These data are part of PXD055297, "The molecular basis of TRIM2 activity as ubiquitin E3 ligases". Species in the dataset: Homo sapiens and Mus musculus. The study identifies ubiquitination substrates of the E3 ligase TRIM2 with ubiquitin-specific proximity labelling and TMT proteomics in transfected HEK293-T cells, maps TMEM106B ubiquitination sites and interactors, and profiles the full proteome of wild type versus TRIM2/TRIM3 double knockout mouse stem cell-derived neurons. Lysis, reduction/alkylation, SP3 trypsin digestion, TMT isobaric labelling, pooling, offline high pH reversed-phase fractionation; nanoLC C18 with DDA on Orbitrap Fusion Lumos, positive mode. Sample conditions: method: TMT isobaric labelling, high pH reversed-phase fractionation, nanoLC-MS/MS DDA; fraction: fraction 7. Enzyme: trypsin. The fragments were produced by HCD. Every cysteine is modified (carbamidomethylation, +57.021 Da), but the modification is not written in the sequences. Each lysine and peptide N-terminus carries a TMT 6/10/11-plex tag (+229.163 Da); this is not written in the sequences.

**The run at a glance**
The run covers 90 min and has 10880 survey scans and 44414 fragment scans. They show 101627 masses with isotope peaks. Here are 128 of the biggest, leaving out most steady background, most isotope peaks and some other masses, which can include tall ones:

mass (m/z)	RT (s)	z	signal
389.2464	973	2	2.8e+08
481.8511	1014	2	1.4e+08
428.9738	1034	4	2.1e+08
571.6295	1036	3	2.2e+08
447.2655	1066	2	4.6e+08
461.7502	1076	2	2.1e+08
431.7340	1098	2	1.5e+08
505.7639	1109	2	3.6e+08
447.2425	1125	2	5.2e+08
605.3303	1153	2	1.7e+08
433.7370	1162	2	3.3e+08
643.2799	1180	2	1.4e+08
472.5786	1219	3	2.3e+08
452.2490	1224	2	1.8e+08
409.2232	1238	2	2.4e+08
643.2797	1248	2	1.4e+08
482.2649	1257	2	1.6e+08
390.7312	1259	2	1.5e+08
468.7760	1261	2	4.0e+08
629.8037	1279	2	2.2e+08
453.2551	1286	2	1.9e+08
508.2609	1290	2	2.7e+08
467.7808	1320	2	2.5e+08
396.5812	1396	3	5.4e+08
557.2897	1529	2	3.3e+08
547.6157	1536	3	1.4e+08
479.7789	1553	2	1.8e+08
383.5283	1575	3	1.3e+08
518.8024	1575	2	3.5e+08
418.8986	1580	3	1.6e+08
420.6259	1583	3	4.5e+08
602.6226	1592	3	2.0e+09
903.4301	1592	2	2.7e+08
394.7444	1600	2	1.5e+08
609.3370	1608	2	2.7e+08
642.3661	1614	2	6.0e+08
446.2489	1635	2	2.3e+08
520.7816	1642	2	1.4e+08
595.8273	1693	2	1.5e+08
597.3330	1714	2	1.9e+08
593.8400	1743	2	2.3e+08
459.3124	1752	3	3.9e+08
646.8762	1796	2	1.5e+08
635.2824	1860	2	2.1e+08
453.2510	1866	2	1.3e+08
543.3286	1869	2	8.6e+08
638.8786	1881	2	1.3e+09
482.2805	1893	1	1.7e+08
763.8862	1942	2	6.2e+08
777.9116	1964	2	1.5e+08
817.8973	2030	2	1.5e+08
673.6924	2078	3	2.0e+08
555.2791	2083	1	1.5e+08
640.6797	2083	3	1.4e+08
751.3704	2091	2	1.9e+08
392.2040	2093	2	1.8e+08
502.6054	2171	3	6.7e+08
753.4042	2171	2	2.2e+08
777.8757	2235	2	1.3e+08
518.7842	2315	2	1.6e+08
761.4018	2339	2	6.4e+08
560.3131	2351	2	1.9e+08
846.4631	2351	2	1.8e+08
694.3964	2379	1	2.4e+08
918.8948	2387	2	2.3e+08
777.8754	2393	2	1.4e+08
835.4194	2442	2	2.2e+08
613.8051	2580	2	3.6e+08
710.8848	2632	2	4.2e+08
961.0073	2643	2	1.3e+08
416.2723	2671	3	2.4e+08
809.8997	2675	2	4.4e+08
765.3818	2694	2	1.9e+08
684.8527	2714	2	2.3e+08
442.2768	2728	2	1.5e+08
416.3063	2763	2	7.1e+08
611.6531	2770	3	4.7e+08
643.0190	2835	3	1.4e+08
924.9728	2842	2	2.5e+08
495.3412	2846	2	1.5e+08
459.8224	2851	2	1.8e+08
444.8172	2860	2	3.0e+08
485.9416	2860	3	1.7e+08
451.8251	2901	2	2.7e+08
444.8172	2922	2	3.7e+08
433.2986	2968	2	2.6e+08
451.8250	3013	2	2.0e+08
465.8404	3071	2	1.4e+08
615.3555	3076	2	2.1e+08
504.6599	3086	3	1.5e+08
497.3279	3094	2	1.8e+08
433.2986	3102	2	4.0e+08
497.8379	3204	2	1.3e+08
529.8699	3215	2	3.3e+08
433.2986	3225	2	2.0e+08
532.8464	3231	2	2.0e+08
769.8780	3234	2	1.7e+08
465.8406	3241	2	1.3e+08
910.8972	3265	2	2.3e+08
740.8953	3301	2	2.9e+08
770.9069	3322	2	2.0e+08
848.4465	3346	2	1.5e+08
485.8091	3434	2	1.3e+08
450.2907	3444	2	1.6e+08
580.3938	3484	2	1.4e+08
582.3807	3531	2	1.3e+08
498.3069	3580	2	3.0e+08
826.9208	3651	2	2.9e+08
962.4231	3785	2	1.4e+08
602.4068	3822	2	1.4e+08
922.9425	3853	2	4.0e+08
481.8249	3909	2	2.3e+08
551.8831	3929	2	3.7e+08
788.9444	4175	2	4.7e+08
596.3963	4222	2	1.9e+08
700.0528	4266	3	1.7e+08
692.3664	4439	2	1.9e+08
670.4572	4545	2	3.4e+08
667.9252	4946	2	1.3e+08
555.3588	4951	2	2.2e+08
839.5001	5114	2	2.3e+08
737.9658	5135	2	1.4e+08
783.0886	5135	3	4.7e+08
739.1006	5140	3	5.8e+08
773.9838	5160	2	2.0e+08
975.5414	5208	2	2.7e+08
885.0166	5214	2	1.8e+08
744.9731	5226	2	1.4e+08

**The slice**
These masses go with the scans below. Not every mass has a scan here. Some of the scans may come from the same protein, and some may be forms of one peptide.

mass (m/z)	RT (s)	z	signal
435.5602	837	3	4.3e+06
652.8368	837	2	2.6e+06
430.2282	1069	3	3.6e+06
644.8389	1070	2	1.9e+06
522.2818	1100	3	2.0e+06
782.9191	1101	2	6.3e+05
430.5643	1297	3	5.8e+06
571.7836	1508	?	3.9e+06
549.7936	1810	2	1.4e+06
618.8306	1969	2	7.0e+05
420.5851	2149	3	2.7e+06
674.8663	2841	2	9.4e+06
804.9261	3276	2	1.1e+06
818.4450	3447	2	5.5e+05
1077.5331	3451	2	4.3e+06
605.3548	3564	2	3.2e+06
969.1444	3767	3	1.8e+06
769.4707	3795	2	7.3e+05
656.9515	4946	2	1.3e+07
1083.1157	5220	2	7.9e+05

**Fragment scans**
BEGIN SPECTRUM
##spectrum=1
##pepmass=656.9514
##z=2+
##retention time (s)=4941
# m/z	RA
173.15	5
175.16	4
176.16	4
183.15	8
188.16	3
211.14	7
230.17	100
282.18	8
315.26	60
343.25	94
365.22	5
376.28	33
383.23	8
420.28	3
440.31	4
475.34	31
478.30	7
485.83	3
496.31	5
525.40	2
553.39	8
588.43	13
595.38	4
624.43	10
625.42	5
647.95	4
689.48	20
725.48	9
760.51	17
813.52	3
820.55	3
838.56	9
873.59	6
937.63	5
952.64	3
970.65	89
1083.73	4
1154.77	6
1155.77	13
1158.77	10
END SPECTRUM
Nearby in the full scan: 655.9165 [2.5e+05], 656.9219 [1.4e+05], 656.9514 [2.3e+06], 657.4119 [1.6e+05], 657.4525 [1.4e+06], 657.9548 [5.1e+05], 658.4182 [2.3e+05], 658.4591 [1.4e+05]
Hits:
- LPLATIVK (confidence 99%)
From: Metastasis-associated protein MTA2 (Mta2, Q9R190)
Annotated peaks: 183.15 is PL-CO internal, 211.14 is PL internal, 230.17 is tag ion, 282.18 is PLA internal, 315.26 is a1+, 343.25 is b1+, 376.28 is y1+, 383.23 is PLAT internal, 440.31 is b2+, 475.34 is y2+, 485.83 is y7++, 496.31 is PLATI internal, 525.40 is a3+, 553.39 is b3+, 588.43 is y3+, 595.38 is PLATIV internal, 624.43 is b4+, 647.95 is p-H2O++, 689.48 is y4+, 725.48 is b5+, 760.51 is y5+, 820.55 is b6-H2O+, 838.56 is b6+, 873.59 is y6+, 937.63 is b7+, 952.64 is y7-H2O+, 970.65 is y7+

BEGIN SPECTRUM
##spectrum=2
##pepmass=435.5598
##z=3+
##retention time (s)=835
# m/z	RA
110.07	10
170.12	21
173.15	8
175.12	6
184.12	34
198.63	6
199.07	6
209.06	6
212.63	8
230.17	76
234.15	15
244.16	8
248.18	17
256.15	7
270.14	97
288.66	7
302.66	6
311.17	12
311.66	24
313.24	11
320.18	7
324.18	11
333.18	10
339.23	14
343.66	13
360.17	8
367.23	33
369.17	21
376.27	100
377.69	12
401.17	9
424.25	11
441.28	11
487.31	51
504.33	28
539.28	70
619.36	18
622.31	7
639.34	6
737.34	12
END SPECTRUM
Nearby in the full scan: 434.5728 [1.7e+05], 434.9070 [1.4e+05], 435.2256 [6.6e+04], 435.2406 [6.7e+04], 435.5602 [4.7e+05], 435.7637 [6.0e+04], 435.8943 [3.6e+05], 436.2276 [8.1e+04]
Hits:
- HGDM[Oxidation]DQK (confidence 99%)
From: Eukaryotic initiation factor 4A-I (Eif4a1, P60843) (or a close relative)
Annotated peaks: 110.07 is imm. H, 184.12 is b1++, 212.63 is b2++, 230.17 is tag ion, 244.16 is y2-NH3++, 270.14 is b3++, 339.23 is a1+, 343.66 is b4++, 367.23 is b1+, 376.27 is y1+, 401.17 is b5++, 424.25 is b2+, 487.31 is y2-NH3+, 504.33 is y2+, 539.28 is b3+, 619.36 is y3+, 622.31 is b4-CH4SO+, 737.34 is b5-CH4SO+

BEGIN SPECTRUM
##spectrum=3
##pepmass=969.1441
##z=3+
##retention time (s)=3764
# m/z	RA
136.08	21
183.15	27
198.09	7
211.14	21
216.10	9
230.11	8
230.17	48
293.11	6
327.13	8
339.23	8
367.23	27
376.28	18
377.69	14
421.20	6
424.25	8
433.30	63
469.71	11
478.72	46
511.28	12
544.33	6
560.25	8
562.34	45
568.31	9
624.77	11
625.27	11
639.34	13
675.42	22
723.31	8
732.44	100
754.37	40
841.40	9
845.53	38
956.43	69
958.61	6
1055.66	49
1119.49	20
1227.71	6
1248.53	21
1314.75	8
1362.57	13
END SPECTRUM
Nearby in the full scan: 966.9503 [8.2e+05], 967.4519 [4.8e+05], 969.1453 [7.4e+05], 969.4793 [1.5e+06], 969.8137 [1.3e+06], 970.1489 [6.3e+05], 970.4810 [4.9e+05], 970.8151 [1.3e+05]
Hits:
- HGSGADSDYENTQSGDPLLGLEGK (confidence 99%)
From: ARF GTPase-activating protein GIT1 (Git1, Q68FF6)
Annotated peaks: 136.08 is imm. Y, 183.15 is PL-CO internal, 198.09 is NT-H2O internal, 211.14 is PL internal, 216.10 is NT internal, 230.11 is TQ internal, 230.17 is tag ion, 293.11 is YE internal, 339.23 is a1+, 367.23 is b1+, 376.28 is y1+, 377.69 is b6++, 421.20 is b7++, 424.25 is b2+, 433.30 is y2+, 469.71 is b8-H2O++, 478.72 is b8++, 511.28 is b3+, 544.33 is y3-H2O+, 560.25 is b9++, 562.34 is y3+, 568.31 is b4+, 624.77 is b10++, 625.27 is b10++ M+1, 639.34 is b5+, 675.42 is y4+, 723.31 is b12-H2O++, 732.44 is y5+, 754.37 is b6+, 841.40 is b7+, 845.53 is y6+, 956.43 is b8+, 958.61 is y7+, 1055.66 is y8+, 1119.49 is b9+, 1227.71 is y10+, 1248.53 is b10+, 1314.75 is y11+, 1362.57 is b11+

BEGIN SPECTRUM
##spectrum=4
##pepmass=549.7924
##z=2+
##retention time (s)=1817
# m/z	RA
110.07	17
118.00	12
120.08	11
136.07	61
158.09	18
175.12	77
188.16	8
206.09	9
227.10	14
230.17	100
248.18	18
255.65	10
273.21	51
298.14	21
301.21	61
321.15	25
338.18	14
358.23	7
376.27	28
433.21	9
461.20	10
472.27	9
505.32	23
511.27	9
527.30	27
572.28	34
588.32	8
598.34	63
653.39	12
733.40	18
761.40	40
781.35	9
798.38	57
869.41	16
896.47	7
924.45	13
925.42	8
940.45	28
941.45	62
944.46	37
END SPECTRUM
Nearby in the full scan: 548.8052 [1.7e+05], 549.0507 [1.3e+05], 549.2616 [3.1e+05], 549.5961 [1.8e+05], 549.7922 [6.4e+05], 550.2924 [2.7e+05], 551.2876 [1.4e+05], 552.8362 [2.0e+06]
Hits:
- APEAYYR (confidence 70%)
- other (confidence 30%)
From: Galactose-3-O-sulfotransferase 3 (Gal3st3, P61315), if the peptide is right
Annotated peaks: 136.07 is imm. Y, 158.09 is y1-NH3+, 175.12 is y1+, 227.10 is PE internal, 230.17 is tag ion, 273.21 is a1+, 298.14 is PEA internal, 301.21 is b1+, 321.15 is y2-NH3+, 338.18 is y2+, 461.20 is PEAY internal, 527.30 is b3+, 572.28 is y4+, 598.34 is b4+, 733.40 is a5+, 761.40 is b5+, 781.35 is y6-NH3+, 798.38 is y6+

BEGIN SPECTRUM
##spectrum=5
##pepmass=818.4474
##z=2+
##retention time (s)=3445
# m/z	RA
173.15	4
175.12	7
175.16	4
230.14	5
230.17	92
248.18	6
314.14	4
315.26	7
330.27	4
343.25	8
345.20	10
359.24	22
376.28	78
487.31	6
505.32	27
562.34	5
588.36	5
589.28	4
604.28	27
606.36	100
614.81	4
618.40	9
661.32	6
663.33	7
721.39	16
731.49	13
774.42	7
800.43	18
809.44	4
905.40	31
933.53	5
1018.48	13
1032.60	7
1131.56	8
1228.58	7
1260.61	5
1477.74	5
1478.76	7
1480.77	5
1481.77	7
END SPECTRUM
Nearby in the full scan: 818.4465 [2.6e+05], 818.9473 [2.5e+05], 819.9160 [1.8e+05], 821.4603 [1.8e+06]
Hits:
- DSGDVSDIIEK (confidence 85%)
- other (confidence 15%)
From: Rho-related BTB domain-containing protein 3 (Rhobtb3, Q9CTN4)
Annotated peaks: 230.17 is tag ion, 345.20 is b1+, 376.28 is y1+, 487.31 is y2-H2O+, 505.32 is y2+, 604.28 is b4+, 618.40 is y3+, 731.49 is y4+, 809.44 is p-H2O++, 905.40 is b7+, 1018.48 is b8+, 1032.60 is y7+, 1131.56 is b9+, 1260.61 is b10+

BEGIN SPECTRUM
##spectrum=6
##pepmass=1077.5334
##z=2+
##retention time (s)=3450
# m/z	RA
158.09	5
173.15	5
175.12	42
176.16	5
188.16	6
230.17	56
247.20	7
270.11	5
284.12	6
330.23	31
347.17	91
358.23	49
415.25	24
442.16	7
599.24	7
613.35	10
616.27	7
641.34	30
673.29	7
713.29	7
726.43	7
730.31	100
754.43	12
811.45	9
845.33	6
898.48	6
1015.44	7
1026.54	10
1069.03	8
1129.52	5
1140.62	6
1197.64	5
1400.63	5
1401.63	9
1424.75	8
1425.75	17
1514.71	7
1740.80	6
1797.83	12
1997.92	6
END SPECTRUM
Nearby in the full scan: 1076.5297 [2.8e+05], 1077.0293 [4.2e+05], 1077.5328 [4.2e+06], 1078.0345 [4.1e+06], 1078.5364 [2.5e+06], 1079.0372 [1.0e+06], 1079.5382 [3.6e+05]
Hits:
- QGPELGSQLGLDGGPGDGDR (confidence 99%)
From: Enhancer of mRNA-decapping protein 4 (Edc4, Q3UJB9)
Annotated peaks: 158.09 is y1-NH3+, 175.12 is y1+, 230.17 is tag ion, 270.11 is PGD internal, 284.12 is GPE internal, 330.23 is a1+, 347.17 is y3+, 358.23 is b1+, 415.25 is b2+, 442.16 is PGDGD internal, 599.24 is y6-NH3+, 613.35 is a4+, 616.27 is y6+, 641.34 is b4+, 673.29 is y7+, 713.29 is y8-NH3+, 726.43 is a5+, 730.31 is y8+, 754.43 is b5+, 811.45 is b6+, 845.33 is y9+, 898.48 is b7+, 1015.44 is y11+, 1026.54 is b8+, 1069.03 is p-NH3++, 1400.63 is y15+, 1401.63 is y15+ M+1, 1424.75 is b12+

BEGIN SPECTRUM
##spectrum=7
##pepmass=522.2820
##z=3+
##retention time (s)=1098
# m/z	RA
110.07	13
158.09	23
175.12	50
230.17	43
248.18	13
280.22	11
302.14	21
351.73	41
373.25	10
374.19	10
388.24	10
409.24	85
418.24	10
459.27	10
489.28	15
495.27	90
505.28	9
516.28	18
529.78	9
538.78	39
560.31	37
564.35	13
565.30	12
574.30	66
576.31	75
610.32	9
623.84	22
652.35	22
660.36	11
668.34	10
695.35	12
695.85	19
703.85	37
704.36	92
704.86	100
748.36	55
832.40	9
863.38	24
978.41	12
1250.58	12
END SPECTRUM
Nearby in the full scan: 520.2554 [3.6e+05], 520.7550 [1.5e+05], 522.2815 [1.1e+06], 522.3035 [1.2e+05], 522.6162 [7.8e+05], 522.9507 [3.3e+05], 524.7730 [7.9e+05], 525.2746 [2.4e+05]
Hits:
- KDDGDSAVGSR (confidence 99%)
From: Enhancer of mRNA-decapping protein 4 (Edc4, Q3UJB9)
Annotated peaks: 158.09 is y1-NH3+, 175.12 is y1+, 230.17 is tag ion, 302.14 is y3-NH3+, 351.73 is b2++, 409.24 is b3++, 418.24 is y4+, 489.28 is y5+, 495.27 is b5++, 516.28 is p-H2O+++, 529.78 is b6-H2O++, 538.78 is b6++, 565.30 is b7-H2O++, 574.30 is b7++, 576.31 is y6+, 623.84 is b8++, 652.35 is b9++, 748.36 is y8+, 863.38 is y9+, 978.41 is y10+

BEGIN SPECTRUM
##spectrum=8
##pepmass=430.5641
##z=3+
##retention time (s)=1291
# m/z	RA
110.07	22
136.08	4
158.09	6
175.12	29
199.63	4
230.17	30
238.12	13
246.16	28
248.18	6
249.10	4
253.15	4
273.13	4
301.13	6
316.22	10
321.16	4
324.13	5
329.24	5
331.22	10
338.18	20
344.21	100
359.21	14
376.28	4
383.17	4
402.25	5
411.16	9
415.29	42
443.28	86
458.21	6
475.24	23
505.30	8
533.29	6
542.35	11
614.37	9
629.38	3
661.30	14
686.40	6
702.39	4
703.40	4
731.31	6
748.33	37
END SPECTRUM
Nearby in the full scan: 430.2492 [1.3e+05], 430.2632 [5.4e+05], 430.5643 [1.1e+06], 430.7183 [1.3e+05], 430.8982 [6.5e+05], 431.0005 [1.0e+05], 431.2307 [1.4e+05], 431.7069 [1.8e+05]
Hits:
- NVVSGEHYR (confidence 99%)
From: Membralin (TMEM259, Q4ZIN3, Homo sapiens)
Annotated peaks: 110.07 is imm. H, 136.08 is imm. Y, 158.09 is y1-NH3+, 175.12 is y1+, 230.17 is tag ion, 238.12 is y3++, 273.13 is HY-CO internal, 301.13 is HY internal, 316.22 is a1+, 321.16 is y2-NH3+, 324.13 is GEH internal, 338.18 is y2+, 344.21 is b1+, 411.16 is SGEH internal, 415.29 is a2+, 443.28 is b2+, 458.21 is y3-NH3+, 475.24 is y3+, 542.35 is b3+, 629.38 is b4+, 661.30 is y5+, 686.40 is b5+, 731.31 is y6-NH3+, 748.33 is y6+

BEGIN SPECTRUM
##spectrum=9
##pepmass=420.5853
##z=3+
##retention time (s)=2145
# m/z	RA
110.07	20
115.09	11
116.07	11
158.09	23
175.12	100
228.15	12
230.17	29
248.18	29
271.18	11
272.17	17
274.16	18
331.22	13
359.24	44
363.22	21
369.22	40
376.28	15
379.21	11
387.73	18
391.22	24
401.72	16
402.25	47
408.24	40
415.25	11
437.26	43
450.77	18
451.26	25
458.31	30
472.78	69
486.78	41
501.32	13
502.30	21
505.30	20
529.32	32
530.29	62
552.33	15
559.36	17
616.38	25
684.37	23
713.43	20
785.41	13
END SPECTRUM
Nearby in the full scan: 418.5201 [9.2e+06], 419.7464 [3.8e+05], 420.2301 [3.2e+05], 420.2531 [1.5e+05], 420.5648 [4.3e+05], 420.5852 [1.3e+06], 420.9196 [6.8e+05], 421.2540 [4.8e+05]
Hits:
- W[Trp->Kynurenin]PREGILR (confidence 35%)
- other (confidence 65%)
From: Membralin (TMEM259, Q4ZIN3, Homo sapiens), if the peptide is right
Annotated peaks: 158.09 is y1-NH3+, 175.12 is y1+, 230.17 is tag ion, 271.18 is y2-NH3+, 363.22 is y6-H2O++, 401.72 is b4++, 458.31 is y4+, 486.78 is b6++, 785.41 is b4-NH3+

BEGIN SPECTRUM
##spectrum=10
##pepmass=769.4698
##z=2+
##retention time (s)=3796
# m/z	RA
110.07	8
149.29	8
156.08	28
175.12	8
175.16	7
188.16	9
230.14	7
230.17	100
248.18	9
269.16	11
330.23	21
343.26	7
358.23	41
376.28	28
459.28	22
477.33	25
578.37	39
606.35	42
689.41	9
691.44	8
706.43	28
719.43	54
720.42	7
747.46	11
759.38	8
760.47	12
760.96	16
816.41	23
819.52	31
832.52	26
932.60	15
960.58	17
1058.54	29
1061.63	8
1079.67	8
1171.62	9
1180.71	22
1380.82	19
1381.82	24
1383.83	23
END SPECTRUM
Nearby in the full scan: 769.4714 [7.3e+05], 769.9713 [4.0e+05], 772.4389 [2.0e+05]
Hits:
- QTFLLQTTK (confidence 99%)
From: Metastasis-associated protein MTA2 (Mta2, Q9R190)
Annotated peaks: 230.17 is tag ion, 330.23 is a1+, 358.23 is b1+, 376.28 is y1+, 459.28 is b2+, 477.33 is y2+, 578.37 is y3+, 606.35 is b3+, 689.41 is y4-NH3+, 691.44 is a4+, 706.43 is y4+, 719.43 is b4+, 760.47 is p-H2O++, 760.96 is p-NH3++, 819.52 is y5+, 832.52 is b5+, 932.60 is y6+, 960.58 is b6+, 1061.63 is b7+, 1079.67 is y7+, 1180.71 is y8+

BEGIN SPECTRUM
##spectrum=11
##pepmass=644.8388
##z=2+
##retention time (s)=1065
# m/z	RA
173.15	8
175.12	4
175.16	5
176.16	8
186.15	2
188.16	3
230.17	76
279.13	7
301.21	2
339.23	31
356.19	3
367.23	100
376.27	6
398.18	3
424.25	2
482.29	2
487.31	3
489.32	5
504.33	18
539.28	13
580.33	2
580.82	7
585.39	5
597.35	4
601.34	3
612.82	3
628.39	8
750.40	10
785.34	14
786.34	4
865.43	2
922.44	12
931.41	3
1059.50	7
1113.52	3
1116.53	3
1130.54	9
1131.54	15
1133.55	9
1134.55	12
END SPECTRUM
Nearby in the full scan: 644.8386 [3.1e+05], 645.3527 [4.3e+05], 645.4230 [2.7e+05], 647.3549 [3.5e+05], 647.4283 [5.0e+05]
Compared with scan 2, this peptide measures about 15.99 Da lighter. The peaks in common include scan 2's b1+, b2+, b3+, y1+ and y2+.
Hits:
- HGDMDQK (confidence 95%)
From: Eukaryotic initiation factor 4A-I (Eif4a1, P60843) (or a close relative)
Annotated peaks: 230.17 is tag ion, 339.23 is a1+, 367.23 is b1+, 376.27 is y1+, 424.25 is b2+, 487.31 is y2-NH3+, 504.33 is y2+, 539.28 is b3+, 750.40 is y4+, 785.34 is b5+, 922.44 is y6+

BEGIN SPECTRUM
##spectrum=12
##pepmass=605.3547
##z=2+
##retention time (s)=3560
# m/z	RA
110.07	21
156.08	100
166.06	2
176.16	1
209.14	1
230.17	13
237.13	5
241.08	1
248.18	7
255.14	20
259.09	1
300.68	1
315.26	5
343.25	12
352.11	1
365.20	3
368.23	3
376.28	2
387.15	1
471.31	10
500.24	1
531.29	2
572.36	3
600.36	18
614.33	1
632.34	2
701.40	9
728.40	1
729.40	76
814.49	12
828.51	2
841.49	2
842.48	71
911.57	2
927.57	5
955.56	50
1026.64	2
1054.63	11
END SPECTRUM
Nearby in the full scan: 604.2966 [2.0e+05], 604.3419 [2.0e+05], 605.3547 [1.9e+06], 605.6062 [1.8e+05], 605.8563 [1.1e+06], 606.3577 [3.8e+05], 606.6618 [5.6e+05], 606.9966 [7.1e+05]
Hits:
- IQEEILVH (confidence 99%)
From: Enhancer of mRNA-decapping protein 4 (Edc4, Q3UJB9)
Annotated peaks: 110.07 is imm. H, 156.08 is y1+, 230.17 is tag ion, 237.13 is y2-H2O+, 241.08 is EE-H2O internal, 255.14 is y2+, 259.09 is EE internal, 315.26 is a1+, 343.25 is b1+, 368.23 is y3+, 387.15 is QEE internal, 471.31 is b2+, 500.24 is QEEI internal, 572.36 is a3+, 600.36 is b3+, 701.40 is a4+, 729.40 is b4+, 814.49 is a5+, 842.48 is b5+, 927.57 is a6+, 955.56 is b6+, 1026.64 is a7+, 1054.63 is b7+

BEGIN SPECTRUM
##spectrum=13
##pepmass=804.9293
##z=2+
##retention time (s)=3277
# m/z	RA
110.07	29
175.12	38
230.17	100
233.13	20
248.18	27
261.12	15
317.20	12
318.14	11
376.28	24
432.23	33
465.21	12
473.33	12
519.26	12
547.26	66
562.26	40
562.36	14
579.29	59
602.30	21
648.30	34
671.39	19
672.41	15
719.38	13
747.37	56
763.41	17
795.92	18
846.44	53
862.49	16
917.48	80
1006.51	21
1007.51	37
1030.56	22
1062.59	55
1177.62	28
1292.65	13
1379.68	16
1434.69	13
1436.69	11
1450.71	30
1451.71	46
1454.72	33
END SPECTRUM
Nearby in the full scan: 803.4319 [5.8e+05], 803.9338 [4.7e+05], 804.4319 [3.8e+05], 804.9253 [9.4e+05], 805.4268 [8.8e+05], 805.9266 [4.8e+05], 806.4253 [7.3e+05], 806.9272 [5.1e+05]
Hits:
- SDDTVVAIPYGSR (confidence 90%)
From: ADAMTS-like protein 1 (Adamtsl1, Q8BLI0)
Annotated peaks: 175.12 is y1+, 230.17 is tag ion, 233.13 is PY-CO internal, 261.12 is PY internal, 317.20 is b1+, 318.14 is PYG internal, 432.23 is b2+, 465.21 is y4-NH3+, 519.26 is a3+, 547.26 is b3+, 562.26 is y5-NH3+, 579.29 is y5+, 648.30 is b4+, 719.38 is a5+, 747.37 is b5+, 763.41 is y7+, 795.92 is p-H2O++, 846.44 is b6+, 917.48 is b7+, 1030.56 is b8+, 1062.59 is y10+, 1177.62 is y11+, 1292.65 is y12+

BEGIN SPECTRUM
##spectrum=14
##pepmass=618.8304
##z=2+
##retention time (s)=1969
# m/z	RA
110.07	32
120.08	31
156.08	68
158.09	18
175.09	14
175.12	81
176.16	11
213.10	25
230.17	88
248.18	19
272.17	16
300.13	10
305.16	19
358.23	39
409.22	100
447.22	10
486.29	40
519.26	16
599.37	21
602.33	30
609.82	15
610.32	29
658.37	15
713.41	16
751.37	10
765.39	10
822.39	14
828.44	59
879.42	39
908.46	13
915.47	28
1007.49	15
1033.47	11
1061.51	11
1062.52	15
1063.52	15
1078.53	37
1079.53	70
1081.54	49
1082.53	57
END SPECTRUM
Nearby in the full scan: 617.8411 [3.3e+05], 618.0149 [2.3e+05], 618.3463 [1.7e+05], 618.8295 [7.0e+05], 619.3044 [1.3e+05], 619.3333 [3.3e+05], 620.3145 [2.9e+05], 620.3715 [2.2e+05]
Hits:
- QQINDSFR (confidence 99%)
From: Enhancer of mRNA-decapping protein 4 (Edc4, Q3UJB9)
Annotated peaks: 120.08 is imm. F, 158.09 is y1-NH3+, 175.12 is y1+, 230.17 is tag ion, 305.16 is y2-NH3+, 358.23 is b1+, 409.22 is y3+, 486.29 is b2+, 599.37 is b3+, 609.82 is p-H2O++, 610.32 is p-NH3++, 713.41 is b4+, 751.37 is y6+, 828.44 is b5+, 915.47 is b6+

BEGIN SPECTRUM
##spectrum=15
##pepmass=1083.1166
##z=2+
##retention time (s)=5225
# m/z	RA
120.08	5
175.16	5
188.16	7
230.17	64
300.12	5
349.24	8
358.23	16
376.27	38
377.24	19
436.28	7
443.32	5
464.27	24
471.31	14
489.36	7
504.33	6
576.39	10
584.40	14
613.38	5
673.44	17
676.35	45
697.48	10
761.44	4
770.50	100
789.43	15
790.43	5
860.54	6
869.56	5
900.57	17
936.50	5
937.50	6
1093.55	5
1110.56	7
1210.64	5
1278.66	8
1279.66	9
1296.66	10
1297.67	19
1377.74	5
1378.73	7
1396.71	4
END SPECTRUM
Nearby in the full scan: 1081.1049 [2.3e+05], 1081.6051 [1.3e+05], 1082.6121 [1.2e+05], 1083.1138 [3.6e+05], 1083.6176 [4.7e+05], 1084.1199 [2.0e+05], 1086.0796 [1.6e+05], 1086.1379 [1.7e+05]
Hits:
- FSPDIFSSVSVPPSLK (confidence 99%)
From: Enhancer of mRNA-decapping protein 4 (Edc4, Q3UJB9)
Annotated peaks: 120.08 is imm. F, 230.17 is tag ion, 300.12 is SPD internal, 349.24 is a1+, 376.27 is y1+, 377.24 is b1+, 436.28 is a2+, 464.27 is b2+, 489.36 is y2+, 576.39 is y3+, 673.44 is y4+, 676.35 is b4+, 761.44 is a5+, 770.50 is y5+, 789.43 is b5+, 869.56 is y6+, 936.50 is b6+, 1110.56 is b8+, 1278.66 is b10-H2O+, 1279.66 is b10-H2O+ M+1, 1296.66 is b10+, 1377.74 is b11-H2O+

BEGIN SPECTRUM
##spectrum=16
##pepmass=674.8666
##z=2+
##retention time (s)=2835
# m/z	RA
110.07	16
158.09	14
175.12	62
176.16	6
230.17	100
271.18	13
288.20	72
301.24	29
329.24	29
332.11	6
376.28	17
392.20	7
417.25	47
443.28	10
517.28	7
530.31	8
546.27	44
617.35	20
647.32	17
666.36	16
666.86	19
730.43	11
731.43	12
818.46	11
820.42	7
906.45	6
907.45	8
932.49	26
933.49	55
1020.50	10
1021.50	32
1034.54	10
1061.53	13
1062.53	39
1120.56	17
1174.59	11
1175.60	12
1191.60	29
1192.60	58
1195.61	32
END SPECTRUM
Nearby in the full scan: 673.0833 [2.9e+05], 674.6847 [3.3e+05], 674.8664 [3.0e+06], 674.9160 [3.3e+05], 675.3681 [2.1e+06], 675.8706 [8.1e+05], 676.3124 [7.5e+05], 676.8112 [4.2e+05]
Hits:
- VNSSLSDELR (confidence 99%)
From: ARF GTPase-activating protein GIT1 (Git1, Q68FF6)
Annotated peaks: 158.09 is y1-NH3+, 175.12 is y1+, 230.17 is tag ion, 271.18 is y2-NH3+, 288.20 is y2+, 301.24 is a1+, 329.24 is b1+, 332.11 is SDE internal, 417.25 is y3+, 443.28 is b2+, 530.31 is b3+, 617.35 is b4+, 730.43 is b5+, 906.45 is y8+, 932.49 is b7+, 1020.50 is y9+, 1061.53 is b8+

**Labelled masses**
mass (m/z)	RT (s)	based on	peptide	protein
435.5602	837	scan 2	HGDM[Oxidation]DQK	Eif4a1 (or a close relative)
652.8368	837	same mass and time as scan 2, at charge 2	HGDM[Oxidation]DQK	Eif4a1 (or a close relative)
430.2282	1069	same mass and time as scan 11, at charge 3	HGDMDQK	Eif4a1 (or a close relative)
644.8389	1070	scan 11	HGDMDQK	Eif4a1 (or a close relative)
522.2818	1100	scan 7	KDDGDSAVGSR	Edc4
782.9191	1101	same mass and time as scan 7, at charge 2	KDDGDSAVGSR	Edc4
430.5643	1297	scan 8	NVVSGEHYR	TMEM259
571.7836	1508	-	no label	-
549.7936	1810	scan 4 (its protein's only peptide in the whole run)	APEAYYR (uncertain)	Gal3st3, if the peptide is right (rests on one peptide)
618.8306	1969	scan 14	QQINDSFR	Edc4
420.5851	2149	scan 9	W[Trp->Kynurenin]PREGILR (only a guess)	TMEM259, if the peptide is right
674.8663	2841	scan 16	VNSSLSDELR	Git1
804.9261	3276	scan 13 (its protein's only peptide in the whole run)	SDDTVVAIPYGSR	Adamtsl1 (rests on one peptide)
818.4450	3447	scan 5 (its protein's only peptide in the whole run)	DSGDVSDIIEK	Rhobtb3 (rests on one peptide)
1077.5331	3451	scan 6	QGPELGSQLGLDGGPGDGDR	Edc4
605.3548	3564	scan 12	IQEEILVH	Edc4
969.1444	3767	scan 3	HGSGADSDYENTQSGDPLLGLEGK	Git1
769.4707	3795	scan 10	QTFLLQTTK	Mta2
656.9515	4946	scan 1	LPLATIVK	Mta2
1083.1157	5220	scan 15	FSPDIFSSVSVPPSLK	Edc4

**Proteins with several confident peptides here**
- Scans 1 and 10: 2 peptides of Metastasis-associated protein MTA2 (Mta2, Q9R190). These scans cover residues 452-460 and 515-522 of its 668 residues.
- Scans 3 and 16: 2 peptides of ARF GTPase-activating protein GIT1 (Git1, Q68FF6). These scans cover residues 455-464 and 599-622 of its 770 residues.
- Scans 6, 7, 12, 14 and 15: 5 peptides of Enhancer of mRNA-decapping protein 4 (Edc4, Q3UJB9). These scans cover residues 213-220, 396-411, 790-809, 932-942 and 1140-1147 of its 1406 residues.